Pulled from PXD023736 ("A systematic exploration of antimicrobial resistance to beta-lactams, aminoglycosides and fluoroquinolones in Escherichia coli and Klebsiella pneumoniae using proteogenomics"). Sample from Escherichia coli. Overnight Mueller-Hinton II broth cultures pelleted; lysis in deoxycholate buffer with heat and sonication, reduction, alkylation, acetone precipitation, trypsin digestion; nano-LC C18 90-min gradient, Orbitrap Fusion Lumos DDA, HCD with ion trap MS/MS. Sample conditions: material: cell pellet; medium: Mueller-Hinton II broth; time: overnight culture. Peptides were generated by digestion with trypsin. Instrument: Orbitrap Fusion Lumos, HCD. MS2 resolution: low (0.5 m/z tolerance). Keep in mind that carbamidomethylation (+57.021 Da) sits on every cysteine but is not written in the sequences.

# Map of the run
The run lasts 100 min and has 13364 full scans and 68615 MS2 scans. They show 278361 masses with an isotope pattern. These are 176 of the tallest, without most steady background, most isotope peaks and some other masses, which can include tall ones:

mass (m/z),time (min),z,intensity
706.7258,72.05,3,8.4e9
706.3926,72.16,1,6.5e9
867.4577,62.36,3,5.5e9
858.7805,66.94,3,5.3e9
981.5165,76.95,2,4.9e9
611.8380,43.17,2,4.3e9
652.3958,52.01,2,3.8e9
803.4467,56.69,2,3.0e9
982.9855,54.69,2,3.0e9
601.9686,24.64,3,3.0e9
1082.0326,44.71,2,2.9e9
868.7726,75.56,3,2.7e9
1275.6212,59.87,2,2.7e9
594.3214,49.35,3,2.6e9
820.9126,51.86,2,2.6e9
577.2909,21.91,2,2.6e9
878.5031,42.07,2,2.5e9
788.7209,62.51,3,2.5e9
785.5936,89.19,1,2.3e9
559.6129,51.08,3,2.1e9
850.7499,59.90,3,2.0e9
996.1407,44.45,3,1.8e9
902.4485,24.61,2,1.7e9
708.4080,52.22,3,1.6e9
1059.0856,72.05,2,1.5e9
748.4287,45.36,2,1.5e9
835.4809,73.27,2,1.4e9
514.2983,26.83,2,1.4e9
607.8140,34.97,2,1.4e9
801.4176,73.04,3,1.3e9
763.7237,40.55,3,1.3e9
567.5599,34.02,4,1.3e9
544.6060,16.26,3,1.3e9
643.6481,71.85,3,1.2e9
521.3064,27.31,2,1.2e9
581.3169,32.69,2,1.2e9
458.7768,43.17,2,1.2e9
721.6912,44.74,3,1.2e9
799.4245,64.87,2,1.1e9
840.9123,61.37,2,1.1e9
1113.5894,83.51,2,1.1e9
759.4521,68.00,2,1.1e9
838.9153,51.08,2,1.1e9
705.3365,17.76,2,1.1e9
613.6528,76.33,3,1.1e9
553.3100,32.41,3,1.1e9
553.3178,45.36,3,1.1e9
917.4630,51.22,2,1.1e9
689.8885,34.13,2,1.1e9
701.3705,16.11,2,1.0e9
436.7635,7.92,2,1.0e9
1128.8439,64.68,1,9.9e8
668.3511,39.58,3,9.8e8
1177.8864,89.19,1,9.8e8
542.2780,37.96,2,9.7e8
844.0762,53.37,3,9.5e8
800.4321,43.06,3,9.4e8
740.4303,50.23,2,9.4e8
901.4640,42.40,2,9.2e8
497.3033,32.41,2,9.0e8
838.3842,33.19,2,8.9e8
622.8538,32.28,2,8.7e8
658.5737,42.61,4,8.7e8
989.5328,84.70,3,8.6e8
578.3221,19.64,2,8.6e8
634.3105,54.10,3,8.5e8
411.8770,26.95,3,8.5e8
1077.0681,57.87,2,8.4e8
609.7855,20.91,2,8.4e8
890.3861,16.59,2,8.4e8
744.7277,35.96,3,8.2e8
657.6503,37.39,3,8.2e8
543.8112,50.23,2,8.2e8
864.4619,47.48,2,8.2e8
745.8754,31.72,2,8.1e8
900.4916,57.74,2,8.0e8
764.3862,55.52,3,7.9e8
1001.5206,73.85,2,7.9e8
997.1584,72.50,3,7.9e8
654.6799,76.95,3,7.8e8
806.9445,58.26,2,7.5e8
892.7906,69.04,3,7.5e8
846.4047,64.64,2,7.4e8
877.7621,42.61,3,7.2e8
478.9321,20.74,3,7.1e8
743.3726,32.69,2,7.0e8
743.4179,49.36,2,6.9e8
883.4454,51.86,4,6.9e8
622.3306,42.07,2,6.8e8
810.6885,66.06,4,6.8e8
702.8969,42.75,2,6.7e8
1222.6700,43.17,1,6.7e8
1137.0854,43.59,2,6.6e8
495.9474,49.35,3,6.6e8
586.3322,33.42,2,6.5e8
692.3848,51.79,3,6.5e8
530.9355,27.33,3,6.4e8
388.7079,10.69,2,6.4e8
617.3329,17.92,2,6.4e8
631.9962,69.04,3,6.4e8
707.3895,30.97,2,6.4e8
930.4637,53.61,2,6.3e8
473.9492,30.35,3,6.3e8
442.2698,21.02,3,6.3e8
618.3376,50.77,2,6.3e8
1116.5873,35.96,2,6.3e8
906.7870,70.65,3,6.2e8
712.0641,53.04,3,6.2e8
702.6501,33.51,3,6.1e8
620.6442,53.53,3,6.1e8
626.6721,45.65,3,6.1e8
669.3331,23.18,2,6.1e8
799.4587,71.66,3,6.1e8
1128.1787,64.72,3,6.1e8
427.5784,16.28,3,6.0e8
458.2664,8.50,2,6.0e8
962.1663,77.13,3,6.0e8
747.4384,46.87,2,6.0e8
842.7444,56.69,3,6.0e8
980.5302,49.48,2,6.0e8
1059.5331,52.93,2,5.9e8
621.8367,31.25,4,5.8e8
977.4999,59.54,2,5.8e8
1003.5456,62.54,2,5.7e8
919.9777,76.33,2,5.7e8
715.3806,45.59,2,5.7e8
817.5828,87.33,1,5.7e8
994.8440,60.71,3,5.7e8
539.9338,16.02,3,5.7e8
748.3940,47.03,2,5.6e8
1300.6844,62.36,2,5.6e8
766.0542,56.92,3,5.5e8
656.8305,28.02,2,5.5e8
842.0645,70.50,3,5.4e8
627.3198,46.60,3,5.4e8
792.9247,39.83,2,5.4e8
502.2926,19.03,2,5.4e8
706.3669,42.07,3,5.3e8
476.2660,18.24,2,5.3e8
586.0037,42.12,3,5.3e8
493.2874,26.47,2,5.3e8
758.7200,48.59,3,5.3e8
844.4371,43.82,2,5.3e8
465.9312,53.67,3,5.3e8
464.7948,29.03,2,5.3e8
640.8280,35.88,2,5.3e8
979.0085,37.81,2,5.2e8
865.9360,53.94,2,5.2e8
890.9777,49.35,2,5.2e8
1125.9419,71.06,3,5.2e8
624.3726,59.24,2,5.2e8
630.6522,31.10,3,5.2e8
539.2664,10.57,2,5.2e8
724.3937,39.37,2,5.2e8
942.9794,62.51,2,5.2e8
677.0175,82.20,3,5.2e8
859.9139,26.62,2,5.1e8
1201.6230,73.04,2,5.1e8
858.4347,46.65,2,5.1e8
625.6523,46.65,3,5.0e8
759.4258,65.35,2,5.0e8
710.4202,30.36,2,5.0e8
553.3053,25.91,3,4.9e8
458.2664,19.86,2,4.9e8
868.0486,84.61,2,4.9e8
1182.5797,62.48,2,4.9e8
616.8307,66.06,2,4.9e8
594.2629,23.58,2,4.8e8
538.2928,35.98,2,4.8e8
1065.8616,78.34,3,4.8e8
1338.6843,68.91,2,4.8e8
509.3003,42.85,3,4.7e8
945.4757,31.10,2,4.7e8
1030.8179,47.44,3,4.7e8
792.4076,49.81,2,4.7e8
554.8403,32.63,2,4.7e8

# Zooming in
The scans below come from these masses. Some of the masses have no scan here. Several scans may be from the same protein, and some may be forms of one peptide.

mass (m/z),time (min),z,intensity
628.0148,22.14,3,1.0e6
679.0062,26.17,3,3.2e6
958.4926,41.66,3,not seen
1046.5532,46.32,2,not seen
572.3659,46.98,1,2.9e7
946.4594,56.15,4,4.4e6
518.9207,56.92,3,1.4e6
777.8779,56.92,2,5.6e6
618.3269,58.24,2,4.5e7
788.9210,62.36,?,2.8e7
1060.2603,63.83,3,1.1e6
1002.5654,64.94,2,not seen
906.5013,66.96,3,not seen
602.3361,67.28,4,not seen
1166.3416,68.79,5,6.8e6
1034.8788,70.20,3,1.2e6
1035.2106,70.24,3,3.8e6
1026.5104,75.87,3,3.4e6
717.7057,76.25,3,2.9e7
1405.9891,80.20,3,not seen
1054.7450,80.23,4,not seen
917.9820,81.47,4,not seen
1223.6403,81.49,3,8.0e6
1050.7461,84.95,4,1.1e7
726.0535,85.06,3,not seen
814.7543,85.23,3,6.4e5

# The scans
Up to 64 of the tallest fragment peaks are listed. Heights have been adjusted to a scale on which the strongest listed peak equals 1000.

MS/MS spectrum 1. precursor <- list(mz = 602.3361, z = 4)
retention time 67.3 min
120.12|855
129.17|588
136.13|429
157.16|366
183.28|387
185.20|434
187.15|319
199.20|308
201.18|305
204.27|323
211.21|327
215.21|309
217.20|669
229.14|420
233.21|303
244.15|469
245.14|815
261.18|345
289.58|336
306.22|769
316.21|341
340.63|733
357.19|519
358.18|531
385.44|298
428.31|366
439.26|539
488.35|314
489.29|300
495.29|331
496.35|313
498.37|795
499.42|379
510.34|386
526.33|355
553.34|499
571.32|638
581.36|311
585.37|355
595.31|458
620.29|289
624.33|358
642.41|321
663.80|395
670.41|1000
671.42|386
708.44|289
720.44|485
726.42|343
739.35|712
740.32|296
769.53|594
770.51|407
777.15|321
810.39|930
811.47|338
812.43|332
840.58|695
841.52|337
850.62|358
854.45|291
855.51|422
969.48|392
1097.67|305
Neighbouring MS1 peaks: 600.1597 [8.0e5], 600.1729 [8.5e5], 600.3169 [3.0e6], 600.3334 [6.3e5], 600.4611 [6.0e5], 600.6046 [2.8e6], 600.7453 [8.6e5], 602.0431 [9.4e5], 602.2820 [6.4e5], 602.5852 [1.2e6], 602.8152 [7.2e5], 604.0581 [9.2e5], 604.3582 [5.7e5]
Ranked matches:
1. RAEITVVAINELADAAGMAHLLK | 90%
Peak assignments: 129.17 is a1 or y1-H2O | 357.19 is b3 | 385.44 is b7^2 or y7^2 | 510.34 is y4 | 571.32 is b5 | 581.36 is y5 | 670.41 is b6 or y13^2 | 769.53 is y7 or b7 | 840.58 is y8 or b8 | 1097.67 is y11

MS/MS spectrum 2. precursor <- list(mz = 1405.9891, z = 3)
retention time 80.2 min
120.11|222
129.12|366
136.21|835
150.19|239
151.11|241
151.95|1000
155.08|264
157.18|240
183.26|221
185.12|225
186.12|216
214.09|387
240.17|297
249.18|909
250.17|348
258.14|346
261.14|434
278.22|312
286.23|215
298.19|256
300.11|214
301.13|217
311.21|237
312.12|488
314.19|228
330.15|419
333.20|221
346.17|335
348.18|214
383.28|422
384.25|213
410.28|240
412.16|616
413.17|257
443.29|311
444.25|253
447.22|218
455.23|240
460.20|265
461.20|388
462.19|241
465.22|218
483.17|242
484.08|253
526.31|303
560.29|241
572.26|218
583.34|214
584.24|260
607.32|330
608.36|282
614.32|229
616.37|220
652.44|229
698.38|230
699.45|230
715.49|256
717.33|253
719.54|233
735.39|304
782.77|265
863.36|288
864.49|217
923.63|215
Ranked matches:
1. TM(ox)YATLEEAIDAAREEFLADNPGIDAEDANVQQFNAQK with an M+1 precursor | 50%
2. TM(ox)YATLEEAIDAAREEFLADNPGIDAEDAN(deam)VQQFNAQK | 5%
3. another sequence or form | 45%
Peak assignments, assuming the first: 120.11 is imm(F) | 129.12 is y1-H2O | 136.21 is imm(Y) | 249.18 is b2 | 258.14 is y2-NH3 | 346.17 is y3 | 412.16 is b3 | 455.23 is a4 | 460.20 is y4 | 465.22 is b4-H2O | 483.17 is b4 | 584.24 is b5 | 607.32 is y5 | 717.33 is y6-H2O | 735.39 is y6 | 863.36 is y7

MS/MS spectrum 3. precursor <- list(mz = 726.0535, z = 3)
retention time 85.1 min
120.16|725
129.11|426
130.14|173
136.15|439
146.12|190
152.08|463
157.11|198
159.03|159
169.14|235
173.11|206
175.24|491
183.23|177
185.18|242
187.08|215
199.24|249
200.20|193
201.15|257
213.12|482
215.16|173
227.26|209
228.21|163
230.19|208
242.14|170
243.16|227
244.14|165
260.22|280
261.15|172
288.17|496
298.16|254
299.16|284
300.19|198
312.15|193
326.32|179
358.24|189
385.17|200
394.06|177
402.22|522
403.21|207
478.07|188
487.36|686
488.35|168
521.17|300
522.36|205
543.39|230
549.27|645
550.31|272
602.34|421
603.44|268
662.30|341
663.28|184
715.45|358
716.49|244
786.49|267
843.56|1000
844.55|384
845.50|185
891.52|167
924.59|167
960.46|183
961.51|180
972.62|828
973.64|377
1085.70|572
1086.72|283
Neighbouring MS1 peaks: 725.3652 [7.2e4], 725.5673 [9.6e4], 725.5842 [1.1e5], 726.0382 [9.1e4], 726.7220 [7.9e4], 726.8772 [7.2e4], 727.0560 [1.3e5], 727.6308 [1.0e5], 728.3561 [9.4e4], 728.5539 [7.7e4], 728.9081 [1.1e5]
Ranked matches:
1. (+26)-FNNFINDSLLEGAIDALKR | 90%
Peak assignments: 120.16 is imm(F) | 146.12 is a1 | 152.08 is y2^2 | 157.11 is y1-H2O | 175.24 is y1 | 260.22 is a2 | 288.17 is b2 | 358.24 is y6^2 | 385.17 is b3-NH3 | 402.22 is b3 | 487.36 is y4 | 488.35 is y4+i | 543.39 is y10^2 or y15^3 | 549.27 is b4 | 550.31 is b4+i | 602.34 is y5 | 662.30 is b5 | 663.28 is b5+i | 715.45 is y6 | 786.49 is y7 | 843.56 is y8 | 844.55 is y8+i | 891.52 is b7 | 960.46 is b8-H2O | 972.62 is y9 | 973.64 is y9+i | 1085.70 is y10 | 1086.72 is y10+i

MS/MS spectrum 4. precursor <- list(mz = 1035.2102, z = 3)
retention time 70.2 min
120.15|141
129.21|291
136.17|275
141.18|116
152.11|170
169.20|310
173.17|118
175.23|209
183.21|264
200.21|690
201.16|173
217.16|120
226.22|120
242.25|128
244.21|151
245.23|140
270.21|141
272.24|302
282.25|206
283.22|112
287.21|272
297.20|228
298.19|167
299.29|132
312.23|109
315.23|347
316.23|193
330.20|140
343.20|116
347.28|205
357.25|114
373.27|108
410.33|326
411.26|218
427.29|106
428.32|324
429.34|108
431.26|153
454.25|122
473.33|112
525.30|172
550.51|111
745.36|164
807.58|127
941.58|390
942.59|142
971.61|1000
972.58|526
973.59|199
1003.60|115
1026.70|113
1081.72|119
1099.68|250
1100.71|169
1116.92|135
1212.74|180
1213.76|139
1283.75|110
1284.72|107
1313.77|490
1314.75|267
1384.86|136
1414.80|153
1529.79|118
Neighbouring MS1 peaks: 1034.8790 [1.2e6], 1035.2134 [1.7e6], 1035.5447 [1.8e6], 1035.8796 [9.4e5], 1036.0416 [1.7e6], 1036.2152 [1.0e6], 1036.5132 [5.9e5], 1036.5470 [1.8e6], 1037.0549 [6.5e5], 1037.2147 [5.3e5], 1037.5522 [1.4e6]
Ranked matches:
1. AQFPALQDAGVYLDSAATALKPEAVVEATR with an M+1 precursor | 85%
2. another sequence or form | 15%
Peak assignments: 120.15 is imm(F) | 136.17 is imm(Y) | 175.23 is y1 | 183.21 is b2-NH3 | 200.21 is b2 | 330.20 is b3-NH3 or y3-NH3 | 347.28 is y3 or b3 | 373.27 is y7^2 | 427.29 is b4-NH3 | 550.51 is y10^2 | 745.36 is y7 or b14^2 | 807.58 is y16^2 | 971.61 is y9 | 972.58 is y9+i | 1099.68 is y10 | 1100.71 is y10+i | 1116.92 is y22^2 | 1212.74 is y11 | 1213.76 is y11+i | 1283.75 is y12 | 1284.72 is y12+i | 1384.86 is y13

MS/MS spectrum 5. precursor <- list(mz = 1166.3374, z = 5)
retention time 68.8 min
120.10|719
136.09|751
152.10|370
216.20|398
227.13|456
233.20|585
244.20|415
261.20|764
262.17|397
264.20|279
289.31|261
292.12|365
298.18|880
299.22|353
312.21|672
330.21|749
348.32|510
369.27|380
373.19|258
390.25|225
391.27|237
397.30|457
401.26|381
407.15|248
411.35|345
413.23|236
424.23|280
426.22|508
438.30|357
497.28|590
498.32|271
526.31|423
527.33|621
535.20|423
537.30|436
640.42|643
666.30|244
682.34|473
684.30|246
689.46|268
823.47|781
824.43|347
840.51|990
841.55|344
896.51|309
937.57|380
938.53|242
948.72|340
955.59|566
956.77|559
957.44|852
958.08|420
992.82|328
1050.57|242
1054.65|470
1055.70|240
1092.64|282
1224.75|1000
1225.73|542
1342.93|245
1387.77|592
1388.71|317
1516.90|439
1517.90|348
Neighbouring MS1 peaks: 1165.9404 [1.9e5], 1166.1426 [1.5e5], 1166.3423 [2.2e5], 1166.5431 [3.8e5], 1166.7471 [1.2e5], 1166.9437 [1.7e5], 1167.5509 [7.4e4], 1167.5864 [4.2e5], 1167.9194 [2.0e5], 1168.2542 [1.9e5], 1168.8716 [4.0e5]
Ranked matches: not identified

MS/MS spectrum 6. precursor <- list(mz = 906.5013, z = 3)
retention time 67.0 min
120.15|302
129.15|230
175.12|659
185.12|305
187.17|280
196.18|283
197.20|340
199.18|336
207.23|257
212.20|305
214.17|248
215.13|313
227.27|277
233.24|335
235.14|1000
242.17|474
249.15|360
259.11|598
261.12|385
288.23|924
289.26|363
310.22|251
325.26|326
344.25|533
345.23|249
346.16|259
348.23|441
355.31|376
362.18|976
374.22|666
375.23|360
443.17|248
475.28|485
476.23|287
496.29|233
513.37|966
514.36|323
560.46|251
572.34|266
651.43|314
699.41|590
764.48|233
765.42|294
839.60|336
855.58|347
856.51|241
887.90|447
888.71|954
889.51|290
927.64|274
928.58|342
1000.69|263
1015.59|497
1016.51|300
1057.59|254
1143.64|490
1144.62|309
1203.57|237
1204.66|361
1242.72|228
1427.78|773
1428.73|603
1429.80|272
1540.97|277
Ranked matches: none found

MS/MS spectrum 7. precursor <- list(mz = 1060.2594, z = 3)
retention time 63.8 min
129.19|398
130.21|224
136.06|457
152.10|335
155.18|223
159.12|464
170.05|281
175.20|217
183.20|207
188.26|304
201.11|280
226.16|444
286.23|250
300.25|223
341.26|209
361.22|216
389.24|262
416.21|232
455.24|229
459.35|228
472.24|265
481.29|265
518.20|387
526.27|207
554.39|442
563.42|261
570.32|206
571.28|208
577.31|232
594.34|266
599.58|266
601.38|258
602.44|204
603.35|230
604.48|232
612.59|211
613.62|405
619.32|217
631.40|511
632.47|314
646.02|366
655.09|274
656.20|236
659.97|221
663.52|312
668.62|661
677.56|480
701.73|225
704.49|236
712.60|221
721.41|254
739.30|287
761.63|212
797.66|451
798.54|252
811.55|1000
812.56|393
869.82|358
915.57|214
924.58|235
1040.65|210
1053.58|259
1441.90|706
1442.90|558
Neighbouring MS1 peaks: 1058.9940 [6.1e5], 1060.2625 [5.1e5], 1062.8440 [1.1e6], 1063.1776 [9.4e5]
Ranked matches:
1. RIGQVKDENITVVWVPGAYELPLAAGALAK | 90%
Peak assignments: 129.19 is a1 or y1-H2O | 136.06 is imm(Y) | 159.12 is imm(W) | 201.11 is y2-NH3 | 455.24 is b4 | 459.35 is y5 | 554.39 is b5 | 577.31 is b10^2 | 601.38 is y7 | 612.59 is b16^3 | 631.40 is b17^3 | 677.56 is b12^2 | 712.60 is y15-H2O^2 | 721.41 is y15^2 | 797.66 is b7 | 798.54 is b7+i | 811.55 is y9 | 812.56 is y9+i | 869.82 is b15^2 | 924.58 is y10 | 1040.65 is b9 | 1053.58 is y11 | 1441.90 is y15 | 1442.90 is y15+i

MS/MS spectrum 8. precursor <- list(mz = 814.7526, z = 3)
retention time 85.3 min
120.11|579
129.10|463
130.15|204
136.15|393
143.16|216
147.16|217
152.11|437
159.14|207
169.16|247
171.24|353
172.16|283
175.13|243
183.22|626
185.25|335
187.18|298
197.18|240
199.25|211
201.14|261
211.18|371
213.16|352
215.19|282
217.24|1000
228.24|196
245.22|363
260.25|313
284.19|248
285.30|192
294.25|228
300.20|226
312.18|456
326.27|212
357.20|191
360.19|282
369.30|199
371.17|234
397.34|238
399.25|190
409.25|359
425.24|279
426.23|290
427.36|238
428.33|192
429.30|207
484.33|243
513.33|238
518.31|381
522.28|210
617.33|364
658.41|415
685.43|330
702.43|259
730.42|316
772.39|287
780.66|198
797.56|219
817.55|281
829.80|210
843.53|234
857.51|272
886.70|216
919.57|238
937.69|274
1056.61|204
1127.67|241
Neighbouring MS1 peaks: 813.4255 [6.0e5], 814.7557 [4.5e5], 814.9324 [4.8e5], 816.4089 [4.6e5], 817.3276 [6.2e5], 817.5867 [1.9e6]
Ranked matches:
1. MLDPLTIVDM(ox)AVAHFSPVNDLK | 99%
Peak assignments: 120.11 is imm(F) | 129.10 is y1-H2O | 147.16 is y1 | 217.24 is a2 | 245.22 is b2 or y4^2 | 260.25 is y2 | 357.20 is y3-H2O | 360.19 is b3 | 658.41 is b12^2 | 685.43 is y6 | 772.39 is y7 | 780.66 is y14^2 | 886.70 is y16^2 | 919.57 is y8 | 1056.61 is y9 | 1127.67 is y10

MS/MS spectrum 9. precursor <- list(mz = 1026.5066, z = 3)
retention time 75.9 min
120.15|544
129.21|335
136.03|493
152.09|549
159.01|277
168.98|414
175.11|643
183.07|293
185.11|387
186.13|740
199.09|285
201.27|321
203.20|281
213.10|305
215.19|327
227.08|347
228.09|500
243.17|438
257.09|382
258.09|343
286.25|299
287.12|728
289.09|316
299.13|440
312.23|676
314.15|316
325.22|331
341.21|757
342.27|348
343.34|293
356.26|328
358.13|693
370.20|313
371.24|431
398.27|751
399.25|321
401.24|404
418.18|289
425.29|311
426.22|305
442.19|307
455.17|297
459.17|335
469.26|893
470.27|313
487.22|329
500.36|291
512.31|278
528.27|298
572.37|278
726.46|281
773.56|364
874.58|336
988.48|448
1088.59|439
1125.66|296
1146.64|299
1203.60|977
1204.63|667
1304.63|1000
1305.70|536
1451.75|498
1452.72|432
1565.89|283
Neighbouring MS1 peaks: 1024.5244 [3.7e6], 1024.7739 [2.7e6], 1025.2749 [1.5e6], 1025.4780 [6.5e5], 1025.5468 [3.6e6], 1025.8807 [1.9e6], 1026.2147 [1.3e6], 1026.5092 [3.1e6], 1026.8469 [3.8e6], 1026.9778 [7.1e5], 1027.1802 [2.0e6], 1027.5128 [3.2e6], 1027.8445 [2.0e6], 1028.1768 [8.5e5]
Ranked matches:
1. ETGQALSALEDLDGLLFTGSANTGYQLHR | 90%
Peak assignments: 120.15 is imm(F) | 136.03 is imm(Y) | 175.11 is y1 | 203.20 is a2 | 213.10 is b2-H2O or y3^2 | 312.23 is y2 | 425.29 is y3 | 487.22 is b5 | 572.37 is a6 | 726.46 is y13^2 | 773.56 is y6 | 874.58 is y7 | 988.48 is y8 | 1146.64 is y10 | 1203.60 is y11 | 1204.63 is y11+i | 1304.63 is y12 | 1305.70 is y12+i | 1451.75 is y13 | 1452.72 is y13+i

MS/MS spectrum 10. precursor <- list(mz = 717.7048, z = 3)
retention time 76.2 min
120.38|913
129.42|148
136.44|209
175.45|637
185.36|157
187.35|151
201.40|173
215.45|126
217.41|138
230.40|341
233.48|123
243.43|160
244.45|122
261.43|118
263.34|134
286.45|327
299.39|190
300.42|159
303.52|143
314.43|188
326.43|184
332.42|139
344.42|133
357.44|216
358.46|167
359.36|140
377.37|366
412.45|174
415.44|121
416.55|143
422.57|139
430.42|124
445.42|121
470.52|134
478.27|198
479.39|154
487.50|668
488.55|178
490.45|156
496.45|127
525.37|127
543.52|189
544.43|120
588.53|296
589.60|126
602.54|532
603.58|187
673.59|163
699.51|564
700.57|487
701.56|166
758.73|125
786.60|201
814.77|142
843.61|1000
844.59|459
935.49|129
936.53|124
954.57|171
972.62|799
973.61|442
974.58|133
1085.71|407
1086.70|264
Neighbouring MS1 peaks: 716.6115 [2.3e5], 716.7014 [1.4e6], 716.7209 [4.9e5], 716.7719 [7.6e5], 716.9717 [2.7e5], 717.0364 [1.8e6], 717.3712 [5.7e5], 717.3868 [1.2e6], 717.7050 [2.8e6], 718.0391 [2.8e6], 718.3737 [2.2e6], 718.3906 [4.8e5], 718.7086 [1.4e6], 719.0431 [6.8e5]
Against scan 3, the neutral mass is about 25.05 Da lighter. Shared peaks include scan 3's y4, y5, y7, y8, y9 and y10. Shifted by that mass: that scan's b3 to 377.37.
Ranked matches:
1. FN(deam)NFINDSLLEGAIDALKR | 85%
2. FNN(deam)FINDSLLEGAIDALKR | 5%
Peak assignments, assuming the first: 120.38 is imm(F) | 377.37 is b3 | 416.55 is y3 | 422.57 is y8^2 | 487.50 is y4 | 488.55 is y4+i | 543.52 is y10^2 or y15^3 | 602.54 is y5 | 603.58 is y5+i | 786.60 is y7 | 814.77 is y15^2 | 843.61 is y8 | 844.59 is y8+i | 935.49 is b8-H2O | 972.62 is y9 | 973.61 is y9+i | 1085.71 is y10 | 1086.70 is y10+i

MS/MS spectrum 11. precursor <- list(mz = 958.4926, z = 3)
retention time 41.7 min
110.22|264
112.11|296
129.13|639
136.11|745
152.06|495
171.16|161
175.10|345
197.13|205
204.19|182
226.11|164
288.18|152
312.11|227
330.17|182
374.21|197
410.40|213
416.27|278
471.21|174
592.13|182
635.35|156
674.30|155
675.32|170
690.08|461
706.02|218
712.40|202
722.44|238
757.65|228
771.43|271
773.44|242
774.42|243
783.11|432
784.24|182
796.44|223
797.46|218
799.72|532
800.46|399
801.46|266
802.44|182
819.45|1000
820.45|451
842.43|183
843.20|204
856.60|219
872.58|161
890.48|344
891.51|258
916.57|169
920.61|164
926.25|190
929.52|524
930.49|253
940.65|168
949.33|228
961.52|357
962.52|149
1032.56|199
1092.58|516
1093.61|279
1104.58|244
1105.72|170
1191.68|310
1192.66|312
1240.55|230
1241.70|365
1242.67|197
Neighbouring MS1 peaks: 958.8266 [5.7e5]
Ranked matches:
1. KVLFSHPGSNDLDATVVYGVNQDQLR with an M+1 precursor | 95%
2. KVLFSHPGSN(deam)DLDATVVYGVNQDQLR | 5%
Peak assignments, assuming the first: 110.22 is imm(H) | 136.11 is imm(Y) | 171.16 is b3^2 | 175.10 is y1 | 288.18 is y2 | 330.17 is y5^2 | 416.27 is y3 | 471.21 is b13^3 or b4-NH3 | 706.02 is b13^2 | 712.40 is b6 | 773.44 is y6 | 783.11 is b15-H2O^2 | 872.58 is y7 | 929.52 is y8 | 930.49 is y8+i | 1032.56 is y19^2 | 1092.58 is y9 | 1093.61 is y9+i | 1191.68 is y10

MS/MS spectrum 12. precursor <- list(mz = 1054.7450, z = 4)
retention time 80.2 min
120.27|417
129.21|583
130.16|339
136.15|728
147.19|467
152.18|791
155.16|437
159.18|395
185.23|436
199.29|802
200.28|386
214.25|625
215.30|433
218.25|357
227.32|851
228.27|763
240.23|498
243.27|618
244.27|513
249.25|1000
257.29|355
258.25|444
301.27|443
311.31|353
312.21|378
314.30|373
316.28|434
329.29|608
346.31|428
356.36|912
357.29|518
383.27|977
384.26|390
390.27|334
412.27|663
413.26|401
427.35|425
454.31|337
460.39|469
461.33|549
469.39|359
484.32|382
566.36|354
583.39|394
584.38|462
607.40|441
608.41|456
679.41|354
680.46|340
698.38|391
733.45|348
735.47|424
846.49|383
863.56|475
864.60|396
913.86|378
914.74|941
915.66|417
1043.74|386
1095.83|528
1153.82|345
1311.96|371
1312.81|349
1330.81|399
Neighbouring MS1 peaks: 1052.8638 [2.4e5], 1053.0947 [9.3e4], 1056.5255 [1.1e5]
Ranked matches:
1. TM(ox)YATLEEAIDAAREEFLADNPGIDAEDANVQQFNAQK with an M+1 precursor | 55%
2. another sequence or form | 45%
Peak assignments: 120.27 is imm(F) | 129.21 is y1-H2O | 136.15 is imm(Y) | 147.19 is y1 | 249.25 is b2 | 257.29 is y2-H2O | 346.31 is y3 | 412.27 is b3 | 460.39 is y4 | 566.36 is b5-H2O | 584.38 is b5 | 607.40 is y5 | 735.47 is y6 | 863.56 is y7

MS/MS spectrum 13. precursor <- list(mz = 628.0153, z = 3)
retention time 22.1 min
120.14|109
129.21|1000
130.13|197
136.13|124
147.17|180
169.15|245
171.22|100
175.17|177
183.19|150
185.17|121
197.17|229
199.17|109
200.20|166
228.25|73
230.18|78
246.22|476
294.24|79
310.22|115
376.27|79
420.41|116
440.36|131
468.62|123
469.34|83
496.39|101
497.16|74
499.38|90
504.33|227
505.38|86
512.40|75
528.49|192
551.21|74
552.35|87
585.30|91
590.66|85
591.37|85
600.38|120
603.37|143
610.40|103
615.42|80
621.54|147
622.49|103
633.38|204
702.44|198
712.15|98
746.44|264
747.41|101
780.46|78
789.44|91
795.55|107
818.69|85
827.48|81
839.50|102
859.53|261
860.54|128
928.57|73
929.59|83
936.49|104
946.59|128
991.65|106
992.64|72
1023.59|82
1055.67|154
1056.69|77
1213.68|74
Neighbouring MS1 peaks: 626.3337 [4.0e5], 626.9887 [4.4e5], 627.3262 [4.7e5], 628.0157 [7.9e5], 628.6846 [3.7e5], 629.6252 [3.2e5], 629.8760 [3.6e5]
Ranked matches:
1. ERFTVLISPHVNKDAR | 99%
Peak assignments: 120.14 is imm(F) | 175.17 is y1 | 228.25 is y2-H2O | 246.22 is y2 | 420.41 is y7^2 | 512.40 is y9^2 | 585.30 is y15^3 or y5-H2O | 603.37 is y5 | 615.42 is b5-H2O | 633.38 is b5 | 702.44 is y6 | 746.44 is b6 | 747.41 is b6+i | 839.50 is y7 | 859.53 is b7 | 860.54 is b7+i | 928.57 is b8-H2O | 929.59 is b8-NH3 | 936.49 is y8 | 946.59 is b8 | 1023.59 is y9

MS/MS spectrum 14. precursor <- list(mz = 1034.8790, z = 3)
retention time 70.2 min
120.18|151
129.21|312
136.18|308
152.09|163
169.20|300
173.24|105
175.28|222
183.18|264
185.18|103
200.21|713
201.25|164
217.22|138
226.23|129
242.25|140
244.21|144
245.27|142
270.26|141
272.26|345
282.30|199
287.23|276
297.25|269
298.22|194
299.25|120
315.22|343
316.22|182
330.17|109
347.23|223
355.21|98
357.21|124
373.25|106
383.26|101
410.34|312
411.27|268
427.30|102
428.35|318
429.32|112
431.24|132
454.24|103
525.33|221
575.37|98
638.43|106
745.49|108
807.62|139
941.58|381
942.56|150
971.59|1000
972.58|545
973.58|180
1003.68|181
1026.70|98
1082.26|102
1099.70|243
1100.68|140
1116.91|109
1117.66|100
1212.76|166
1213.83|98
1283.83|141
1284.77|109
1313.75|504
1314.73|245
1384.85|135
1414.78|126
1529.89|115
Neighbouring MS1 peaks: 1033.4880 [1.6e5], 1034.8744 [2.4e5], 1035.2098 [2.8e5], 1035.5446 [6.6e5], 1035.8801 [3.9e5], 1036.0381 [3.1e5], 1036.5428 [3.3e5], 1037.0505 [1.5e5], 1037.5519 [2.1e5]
Ranked matches:
1. AQFPALQDAGVYLDSAATALKPEAVVEATR | 90%
Peak assignments: 120.18 is imm(F) | 136.18 is imm(Y) | 175.28 is y1 | 183.18 is b2-NH3 | 200.21 is b2 | 330.17 is b3-NH3 or y3-NH3 | 347.23 is y3 or b3 | 373.25 is y7^2 | 427.30 is b4-NH3 | 575.37 is y5 | 745.49 is y7 | 807.62 is y16^2 | 971.59 is y9 | 972.58 is y9+i | 1099.70 is y10 | 1100.68 is y10+i | 1116.91 is y22^2 | 1212.76 is y11 | 1213.83 is y11+i | 1283.83 is y12 | 1284.77 is y12+i | 1313.75 is b26^2 | 1384.85 is y13

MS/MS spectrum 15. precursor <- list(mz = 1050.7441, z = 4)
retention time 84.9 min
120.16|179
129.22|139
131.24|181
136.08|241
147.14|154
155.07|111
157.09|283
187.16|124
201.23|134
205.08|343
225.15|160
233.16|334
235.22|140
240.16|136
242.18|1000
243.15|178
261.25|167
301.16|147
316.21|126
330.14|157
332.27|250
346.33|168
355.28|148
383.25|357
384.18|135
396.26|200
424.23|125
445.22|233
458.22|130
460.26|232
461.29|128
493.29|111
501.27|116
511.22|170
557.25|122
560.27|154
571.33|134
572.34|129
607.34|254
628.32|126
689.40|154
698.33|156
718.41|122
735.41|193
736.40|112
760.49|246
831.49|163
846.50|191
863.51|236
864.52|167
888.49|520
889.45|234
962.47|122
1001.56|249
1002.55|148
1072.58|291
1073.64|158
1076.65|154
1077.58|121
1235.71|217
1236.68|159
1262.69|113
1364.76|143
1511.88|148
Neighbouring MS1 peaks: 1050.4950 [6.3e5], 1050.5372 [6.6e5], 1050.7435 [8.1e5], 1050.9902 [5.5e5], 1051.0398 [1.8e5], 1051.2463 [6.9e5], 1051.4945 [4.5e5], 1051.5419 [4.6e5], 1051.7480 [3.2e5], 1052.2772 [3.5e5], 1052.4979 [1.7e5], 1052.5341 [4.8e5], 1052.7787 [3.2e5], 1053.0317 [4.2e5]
Ranked matches:
1. TMYATLEEAIDAAREEFLADNPGIDAEDANVQQFNAQK with an M+1 precursor | 70%
2. TMYATLEEAIDAAREEFLADN(deam)PGIDAEDANVQQFNAQK | 10%
3. another sequence or form | 20%
Peak assignments, assuming the first: 120.16 is imm(F) | 136.08 is imm(Y) | 147.14 is y1 | 205.08 is a2 | 233.16 is b2 | 346.33 is y3 | 396.26 is b3 | 460.26 is y4 | 607.34 is y5 | 718.41 is y6-NH3 | 735.41 is y6 | 736.40 is y6+i | 863.51 is y7 | 864.52 is y7+i | 962.47 is y8 | 1076.65 is y9 | 1077.58 is y9+i | 1262.69 is y11

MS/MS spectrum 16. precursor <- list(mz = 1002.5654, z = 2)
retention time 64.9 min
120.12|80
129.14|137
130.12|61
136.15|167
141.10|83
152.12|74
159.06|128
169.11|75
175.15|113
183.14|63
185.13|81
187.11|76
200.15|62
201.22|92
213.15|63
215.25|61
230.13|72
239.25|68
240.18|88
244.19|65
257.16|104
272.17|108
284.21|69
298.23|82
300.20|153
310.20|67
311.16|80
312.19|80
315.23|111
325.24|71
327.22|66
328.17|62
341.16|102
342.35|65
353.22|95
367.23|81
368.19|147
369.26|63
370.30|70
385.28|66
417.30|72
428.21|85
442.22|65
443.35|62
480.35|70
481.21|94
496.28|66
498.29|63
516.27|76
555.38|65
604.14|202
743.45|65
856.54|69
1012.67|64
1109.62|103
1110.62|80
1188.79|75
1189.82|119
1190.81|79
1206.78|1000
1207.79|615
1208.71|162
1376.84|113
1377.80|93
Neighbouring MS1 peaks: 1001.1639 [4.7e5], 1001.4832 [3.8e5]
Ranked matches:
1. LWQQAGLPPGVLNLVQGGR with an M+1 precursor | 99%
Peak assignments: 159.06 is imm(W) | 175.15 is y1 | 215.25 is y2-NH3 | 272.17 is a2 or y3-NH3 | 300.20 is b2 | 417.30 is y4 | 428.21 is b3 | 498.29 is y5-H2O | 516.27 is y5 | 555.38 is y11^2 | 604.14 is y12^2 | 743.45 is y7 | 856.54 is y8 | 1012.67 is y10 | 1109.62 is y11 | 1110.62 is y11+i | 1188.79 is y12-H2O | 1206.78 is y12 | 1207.79 is y12+i | 1376.84 is y14 | 1377.80 is y14+i

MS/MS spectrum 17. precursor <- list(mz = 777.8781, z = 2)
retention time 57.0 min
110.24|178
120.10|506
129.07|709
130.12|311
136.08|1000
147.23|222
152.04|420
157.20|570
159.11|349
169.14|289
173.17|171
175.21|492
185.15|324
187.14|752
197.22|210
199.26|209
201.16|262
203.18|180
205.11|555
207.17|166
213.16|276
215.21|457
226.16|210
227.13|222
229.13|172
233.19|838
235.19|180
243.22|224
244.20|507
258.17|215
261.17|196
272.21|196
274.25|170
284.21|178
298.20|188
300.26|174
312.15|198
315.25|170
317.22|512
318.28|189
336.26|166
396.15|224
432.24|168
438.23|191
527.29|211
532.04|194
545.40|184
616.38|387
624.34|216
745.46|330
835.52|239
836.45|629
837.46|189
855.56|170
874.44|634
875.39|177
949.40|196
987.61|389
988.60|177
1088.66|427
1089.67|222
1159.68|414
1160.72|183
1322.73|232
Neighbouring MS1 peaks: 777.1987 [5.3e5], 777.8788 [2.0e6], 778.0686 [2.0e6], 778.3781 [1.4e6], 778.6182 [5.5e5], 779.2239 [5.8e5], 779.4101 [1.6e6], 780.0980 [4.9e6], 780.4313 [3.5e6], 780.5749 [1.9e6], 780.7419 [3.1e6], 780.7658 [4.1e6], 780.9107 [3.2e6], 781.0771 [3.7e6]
Ranked matches:
1. TMYATLEEAIDAAR | 99%
Peak assignments: 136.08 is imm(Y) | 157.20 is y1-H2O | 175.21 is y1 | 205.11 is a2 | 215.21 is b2-H2O | 229.13 is y2-NH3 | 233.19 is b2 | 300.26 is y3-NH3 | 317.22 is y3 | 396.15 is b3 | 432.24 is y4 | 527.29 is y5-H2O | 545.40 is y5 | 616.38 is y6 | 745.46 is y7 | 874.44 is y8 | 875.39 is y8+i | 987.61 is y9 | 988.60 is y9+i | 1088.66 is y10 | 1089.67 is y10+i | 1159.68 is y11 | 1160.72 is y11+i | 1322.73 is y12

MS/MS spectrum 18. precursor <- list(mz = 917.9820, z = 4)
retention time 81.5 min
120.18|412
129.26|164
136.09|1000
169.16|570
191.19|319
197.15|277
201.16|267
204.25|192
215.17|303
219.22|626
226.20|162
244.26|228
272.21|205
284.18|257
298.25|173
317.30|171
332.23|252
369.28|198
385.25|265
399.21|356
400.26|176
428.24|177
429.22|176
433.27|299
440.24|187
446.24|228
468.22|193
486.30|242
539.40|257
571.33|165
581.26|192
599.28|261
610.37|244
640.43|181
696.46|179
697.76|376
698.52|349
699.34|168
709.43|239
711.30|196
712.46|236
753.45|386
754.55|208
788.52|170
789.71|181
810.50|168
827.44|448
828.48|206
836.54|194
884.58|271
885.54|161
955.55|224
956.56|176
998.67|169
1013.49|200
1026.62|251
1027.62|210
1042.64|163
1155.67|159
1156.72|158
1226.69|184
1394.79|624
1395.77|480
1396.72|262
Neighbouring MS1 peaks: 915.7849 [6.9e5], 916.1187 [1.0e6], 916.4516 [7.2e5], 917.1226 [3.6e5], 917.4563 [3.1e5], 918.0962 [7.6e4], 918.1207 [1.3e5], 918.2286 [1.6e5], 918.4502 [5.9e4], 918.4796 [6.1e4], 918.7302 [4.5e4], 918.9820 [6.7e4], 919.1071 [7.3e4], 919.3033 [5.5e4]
Ranked matches:
1. AFITPLSLQAVSGYPVSDSLLDPAAEAAMGHIELGK | 90%
Peak assignments: 120.18 is imm(F) | 129.26 is y1-H2O | 136.09 is imm(Y) | 191.19 is a2 | 201.16 is b2-H2O | 204.25 is y2 | 219.22 is b2 | 317.30 is y3 | 332.23 is b3 | 433.27 is b4 | 446.24 is y4 | 696.46 is y6 | 712.46 is b7-H2O | 753.45 is y7 | 754.55 is y7+i | 884.58 is y8 | 885.54 is y8+i | 955.55 is y9 | 1013.49 is y20^2 | 1026.62 is y10 | 1042.64 is b10 | 1155.67 is y11 | 1226.69 is y12 | 1394.79 is y14 | 1395.77 is y14+i

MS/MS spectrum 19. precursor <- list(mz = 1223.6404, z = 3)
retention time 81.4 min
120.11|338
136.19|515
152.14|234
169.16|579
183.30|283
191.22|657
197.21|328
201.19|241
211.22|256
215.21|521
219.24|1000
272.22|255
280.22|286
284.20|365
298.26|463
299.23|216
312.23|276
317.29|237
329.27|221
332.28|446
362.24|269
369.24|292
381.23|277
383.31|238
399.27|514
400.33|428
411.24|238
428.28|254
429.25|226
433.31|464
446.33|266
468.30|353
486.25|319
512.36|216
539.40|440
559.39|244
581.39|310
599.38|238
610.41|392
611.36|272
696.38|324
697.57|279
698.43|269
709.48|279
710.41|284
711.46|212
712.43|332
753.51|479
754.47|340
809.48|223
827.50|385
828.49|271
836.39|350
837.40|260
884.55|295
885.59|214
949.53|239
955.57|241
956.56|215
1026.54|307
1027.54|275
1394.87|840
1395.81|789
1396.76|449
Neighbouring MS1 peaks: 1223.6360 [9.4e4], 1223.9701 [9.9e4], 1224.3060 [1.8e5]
The same neutral mass as scan 18, in a different charge state and at about the same time. Recurring here: scan 18's y3, y4, y6, y7, y8, y9, y10 and y14.
Ranked matches:
1. AFITPLSLQAVSGYPVSDSLLDPAAEAAMGHIELGK | 90%
Peak assignments: 120.11 is imm(F) | 136.19 is imm(Y) | 191.22 is a2 | 201.19 is b2-H2O | 219.24 is b2 | 280.22 is y5^2 | 317.29 is y3 | 332.28 is b3 | 428.28 is y4-H2O | 433.31 is b4 | 446.33 is y4 | 512.36 is b5-H2O | 559.39 is y5 | 696.38 is y6 | 712.43 is b7-H2O | 753.51 is y7 | 884.55 is y8 | 885.59 is y8+i | 955.57 is y9 | 1026.54 is y10 | 1394.87 is y14 | 1395.81 is y14+i

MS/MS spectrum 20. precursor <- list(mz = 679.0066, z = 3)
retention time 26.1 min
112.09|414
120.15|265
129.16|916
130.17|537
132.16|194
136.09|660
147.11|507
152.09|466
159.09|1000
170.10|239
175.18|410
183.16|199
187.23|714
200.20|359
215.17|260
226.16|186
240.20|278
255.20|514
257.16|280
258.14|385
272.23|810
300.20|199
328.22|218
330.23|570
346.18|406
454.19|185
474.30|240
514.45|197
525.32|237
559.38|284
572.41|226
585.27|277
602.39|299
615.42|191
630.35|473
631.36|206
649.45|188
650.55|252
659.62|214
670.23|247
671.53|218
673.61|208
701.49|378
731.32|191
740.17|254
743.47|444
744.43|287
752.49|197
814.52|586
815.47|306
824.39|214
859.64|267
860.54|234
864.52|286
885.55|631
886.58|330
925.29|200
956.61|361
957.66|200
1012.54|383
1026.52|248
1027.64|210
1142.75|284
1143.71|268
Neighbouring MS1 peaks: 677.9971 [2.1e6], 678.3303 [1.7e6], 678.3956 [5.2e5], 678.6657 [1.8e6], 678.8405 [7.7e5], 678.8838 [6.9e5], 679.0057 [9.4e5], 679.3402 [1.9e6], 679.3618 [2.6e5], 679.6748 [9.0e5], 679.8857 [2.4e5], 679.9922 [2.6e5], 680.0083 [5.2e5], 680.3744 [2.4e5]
Ranked matches:
1. WLQEHFSDKYVQQAQK | 99%
Peak assignments: 120.15 is imm(F) | 129.16 is y1-H2O | 136.09 is imm(Y) | 147.11 is y1 | 159.09 is imm(W) | 257.16 is y2-H2O | 272.23 is a2 | 300.20 is b2 | 328.22 is y3-H2O | 346.18 is y3 | 474.30 is y4 | 585.27 is y5-NH3 | 602.39 is y5 | 630.35 is b15^3 | 671.53 is y11^2 | 701.49 is y6 | 740.17 is y12^2 | 824.39 is b6-NH3 | 859.64 is y14-H2O^2 | 864.52 is y7 | 925.29 is y15^2

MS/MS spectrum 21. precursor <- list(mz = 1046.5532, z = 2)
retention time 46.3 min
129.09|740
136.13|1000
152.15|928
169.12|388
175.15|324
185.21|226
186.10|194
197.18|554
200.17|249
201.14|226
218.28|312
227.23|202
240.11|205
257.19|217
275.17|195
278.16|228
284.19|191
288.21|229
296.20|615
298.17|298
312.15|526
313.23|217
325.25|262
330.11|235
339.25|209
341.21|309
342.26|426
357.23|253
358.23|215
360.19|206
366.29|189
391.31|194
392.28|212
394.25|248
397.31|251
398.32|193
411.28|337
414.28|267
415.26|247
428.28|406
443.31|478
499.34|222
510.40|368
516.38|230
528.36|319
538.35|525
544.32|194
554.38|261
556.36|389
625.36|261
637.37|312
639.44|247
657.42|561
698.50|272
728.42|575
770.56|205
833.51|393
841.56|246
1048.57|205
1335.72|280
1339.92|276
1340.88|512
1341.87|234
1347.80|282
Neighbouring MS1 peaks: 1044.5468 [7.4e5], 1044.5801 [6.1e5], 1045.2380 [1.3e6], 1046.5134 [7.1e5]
Ranked matches:
1. AGQHCAQPLLAELGVTGTLR | 90%
Peak assignments: 129.09 is b2 | 175.15 is y1 | 240.11 is b3-NH3 | 257.19 is b3 | 288.21 is y2 | 366.29 is a4 | 394.25 is b4 | 554.38 is b5 | 625.36 is b6 | 1048.57 is a10 | 1339.92 is y13

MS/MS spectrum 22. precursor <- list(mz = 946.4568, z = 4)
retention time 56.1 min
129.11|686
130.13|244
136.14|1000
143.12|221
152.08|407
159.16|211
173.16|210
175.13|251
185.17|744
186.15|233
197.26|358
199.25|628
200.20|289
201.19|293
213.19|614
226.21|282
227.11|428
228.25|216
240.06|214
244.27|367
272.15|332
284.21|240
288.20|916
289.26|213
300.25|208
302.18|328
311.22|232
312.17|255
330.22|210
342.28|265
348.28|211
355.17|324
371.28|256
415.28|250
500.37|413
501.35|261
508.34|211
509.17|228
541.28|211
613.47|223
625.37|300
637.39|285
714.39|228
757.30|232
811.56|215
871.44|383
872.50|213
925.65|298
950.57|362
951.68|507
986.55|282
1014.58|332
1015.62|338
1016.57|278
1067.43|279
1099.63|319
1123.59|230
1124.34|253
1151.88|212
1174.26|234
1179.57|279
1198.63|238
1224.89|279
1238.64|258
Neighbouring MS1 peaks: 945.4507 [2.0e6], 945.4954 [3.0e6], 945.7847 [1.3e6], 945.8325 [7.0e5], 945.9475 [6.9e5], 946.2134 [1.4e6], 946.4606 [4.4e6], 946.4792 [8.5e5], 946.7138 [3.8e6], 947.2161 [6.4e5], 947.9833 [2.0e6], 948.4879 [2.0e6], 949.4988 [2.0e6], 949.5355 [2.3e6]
Ranked matches:
1. LLDDAYGIESGTVTTIHSAMHDQQVIDAYHPDLR with an M+1 precursor | 50%
2. LLDDAYGIESGTVTTIHSAMHDQQ(deam)VIDAYHPDLR | 15%
3. LLDDAYGIESGTVTTIHSAMHDQ(deam)QVIDAYHPDLR | 15%
4. another sequence or form | 20%
Peak assignments, assuming the first: 136.14 is imm(Y) | 175.13 is y1 | 199.25 is a2 | 227.11 is b2 | 288.20 is y2 | 342.28 is b3 | 500.37 is y4 | 637.39 is y5 | 871.44 is y7 | 872.50 is y7+i | 986.55 is y8 | 1067.43 is y18^2 | 1099.63 is y9 | 1123.59 is y19^2 | 1174.26 is y20^2 | 1198.63 is y10 | 1224.89 is y21^2

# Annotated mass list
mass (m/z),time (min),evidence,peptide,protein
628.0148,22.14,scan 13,ERFTVLISPHVNKDAR,rpsJ
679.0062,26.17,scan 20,WLQEHFSDKYVQQAQK,rlmE
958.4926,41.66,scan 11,KVLFSHPGSNDLDATVVYGVNQDQLR with an M+1 precursor,epd
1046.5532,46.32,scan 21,AGQHCAQPLLAELGVTGTLR,csdA
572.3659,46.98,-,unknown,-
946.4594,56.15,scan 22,LLDDAYGIESGTVTTIHSAMHDQQVIDAYHPDLR with an M+1 precursor (modification uncertain),epd
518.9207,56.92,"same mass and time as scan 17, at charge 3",TMYATLEEAIDAAR,msyB
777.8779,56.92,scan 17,TMYATLEEAIDAAR,msyB
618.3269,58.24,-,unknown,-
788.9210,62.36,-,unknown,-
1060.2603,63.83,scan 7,RIGQVKDENITVVWVPGAYELPLAAGALAK,ribH
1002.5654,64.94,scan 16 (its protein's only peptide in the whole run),LWQQAGLPPGVLNLVQGGR with an M+1 precursor,astD (rests on one peptide)
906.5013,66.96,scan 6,unknown,-
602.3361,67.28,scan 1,RAEITVVAINELADAAGMAHLLK,epd
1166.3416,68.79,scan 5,unknown,-
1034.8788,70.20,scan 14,AQFPALQDAGVYLDSAATALKPEAVVEATR,csdA
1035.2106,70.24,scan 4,AQFPALQDAGVYLDSAATALKPEAVVEATR with an M+1 precursor,csdA
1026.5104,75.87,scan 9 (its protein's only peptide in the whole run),ETGQALSALEDLDGLLFTGSANTGYQLHR,astD (rests on one peptide)
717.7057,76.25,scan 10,FN(deam)NFINDSLLEGAIDALKR (site uncertain),ribH
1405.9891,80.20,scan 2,TM(ox)YATLEEAIDAAREEFLADNPGIDAEDANVQQFNAQK with an M+1 precursor (only a guess),"msyB, if the peptide is right"
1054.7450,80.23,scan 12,TM(ox)YATLEEAIDAAREEFLADNPGIDAEDANVQQFNAQK with an M+1 precursor (uncertain),"msyB, if the peptide is right"
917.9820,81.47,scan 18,AFITPLSLQAVSGYPVSDSLLDPAAEAAMGHIELGK,coaBC
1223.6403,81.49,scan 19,AFITPLSLQAVSGYPVSDSLLDPAAEAAMGHIELGK,coaBC
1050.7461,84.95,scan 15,TMYATLEEAIDAAREEFLADNPGIDAEDANVQQFNAQK with an M+1 precursor (uncertain),"msyB, if the peptide is right"
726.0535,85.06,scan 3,(+26)-FNNFINDSLLEGAIDALKR,ribH
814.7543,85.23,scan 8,MLDPLTIVDM(ox)AVAHFSPVNDLK,coaBC

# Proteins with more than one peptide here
- Scans 1, 11 and 22: 3 peptides of D-erythrose-4-phosphate dehydrogenase (epd, P0A9B8). These scans cover residues 27-49, 119-144 and 166-199 of its 339 residues.
- Scans 3, 7 and 10: 2 peptides of 6,7-dimethyl-8-ribityllumazine synthase (ribH, P61717). These scans cover residues 22-69 of its 156 residues.
- Scans 4, 14 and 21: 2 peptides of cysteine desulfurase (csdA, A0A0H3JGF9). These scans cover residues 11-40 and 354-373 of its 401 residues.
- Scans 8, 18 and 19: 2 peptides of Coenzyme A biosynthesis bifunctional protein CoaBC (coaBC, P0ABQ0). These scans cover residues 45-80 and 166-187 of its 406 residues.
- Scans 9 and 16: 2 peptides of N-succinylglutamate 5-semialdehyde dehydrogenase (astD, P76217). These scans cover residues 183-230 of its 492 residues.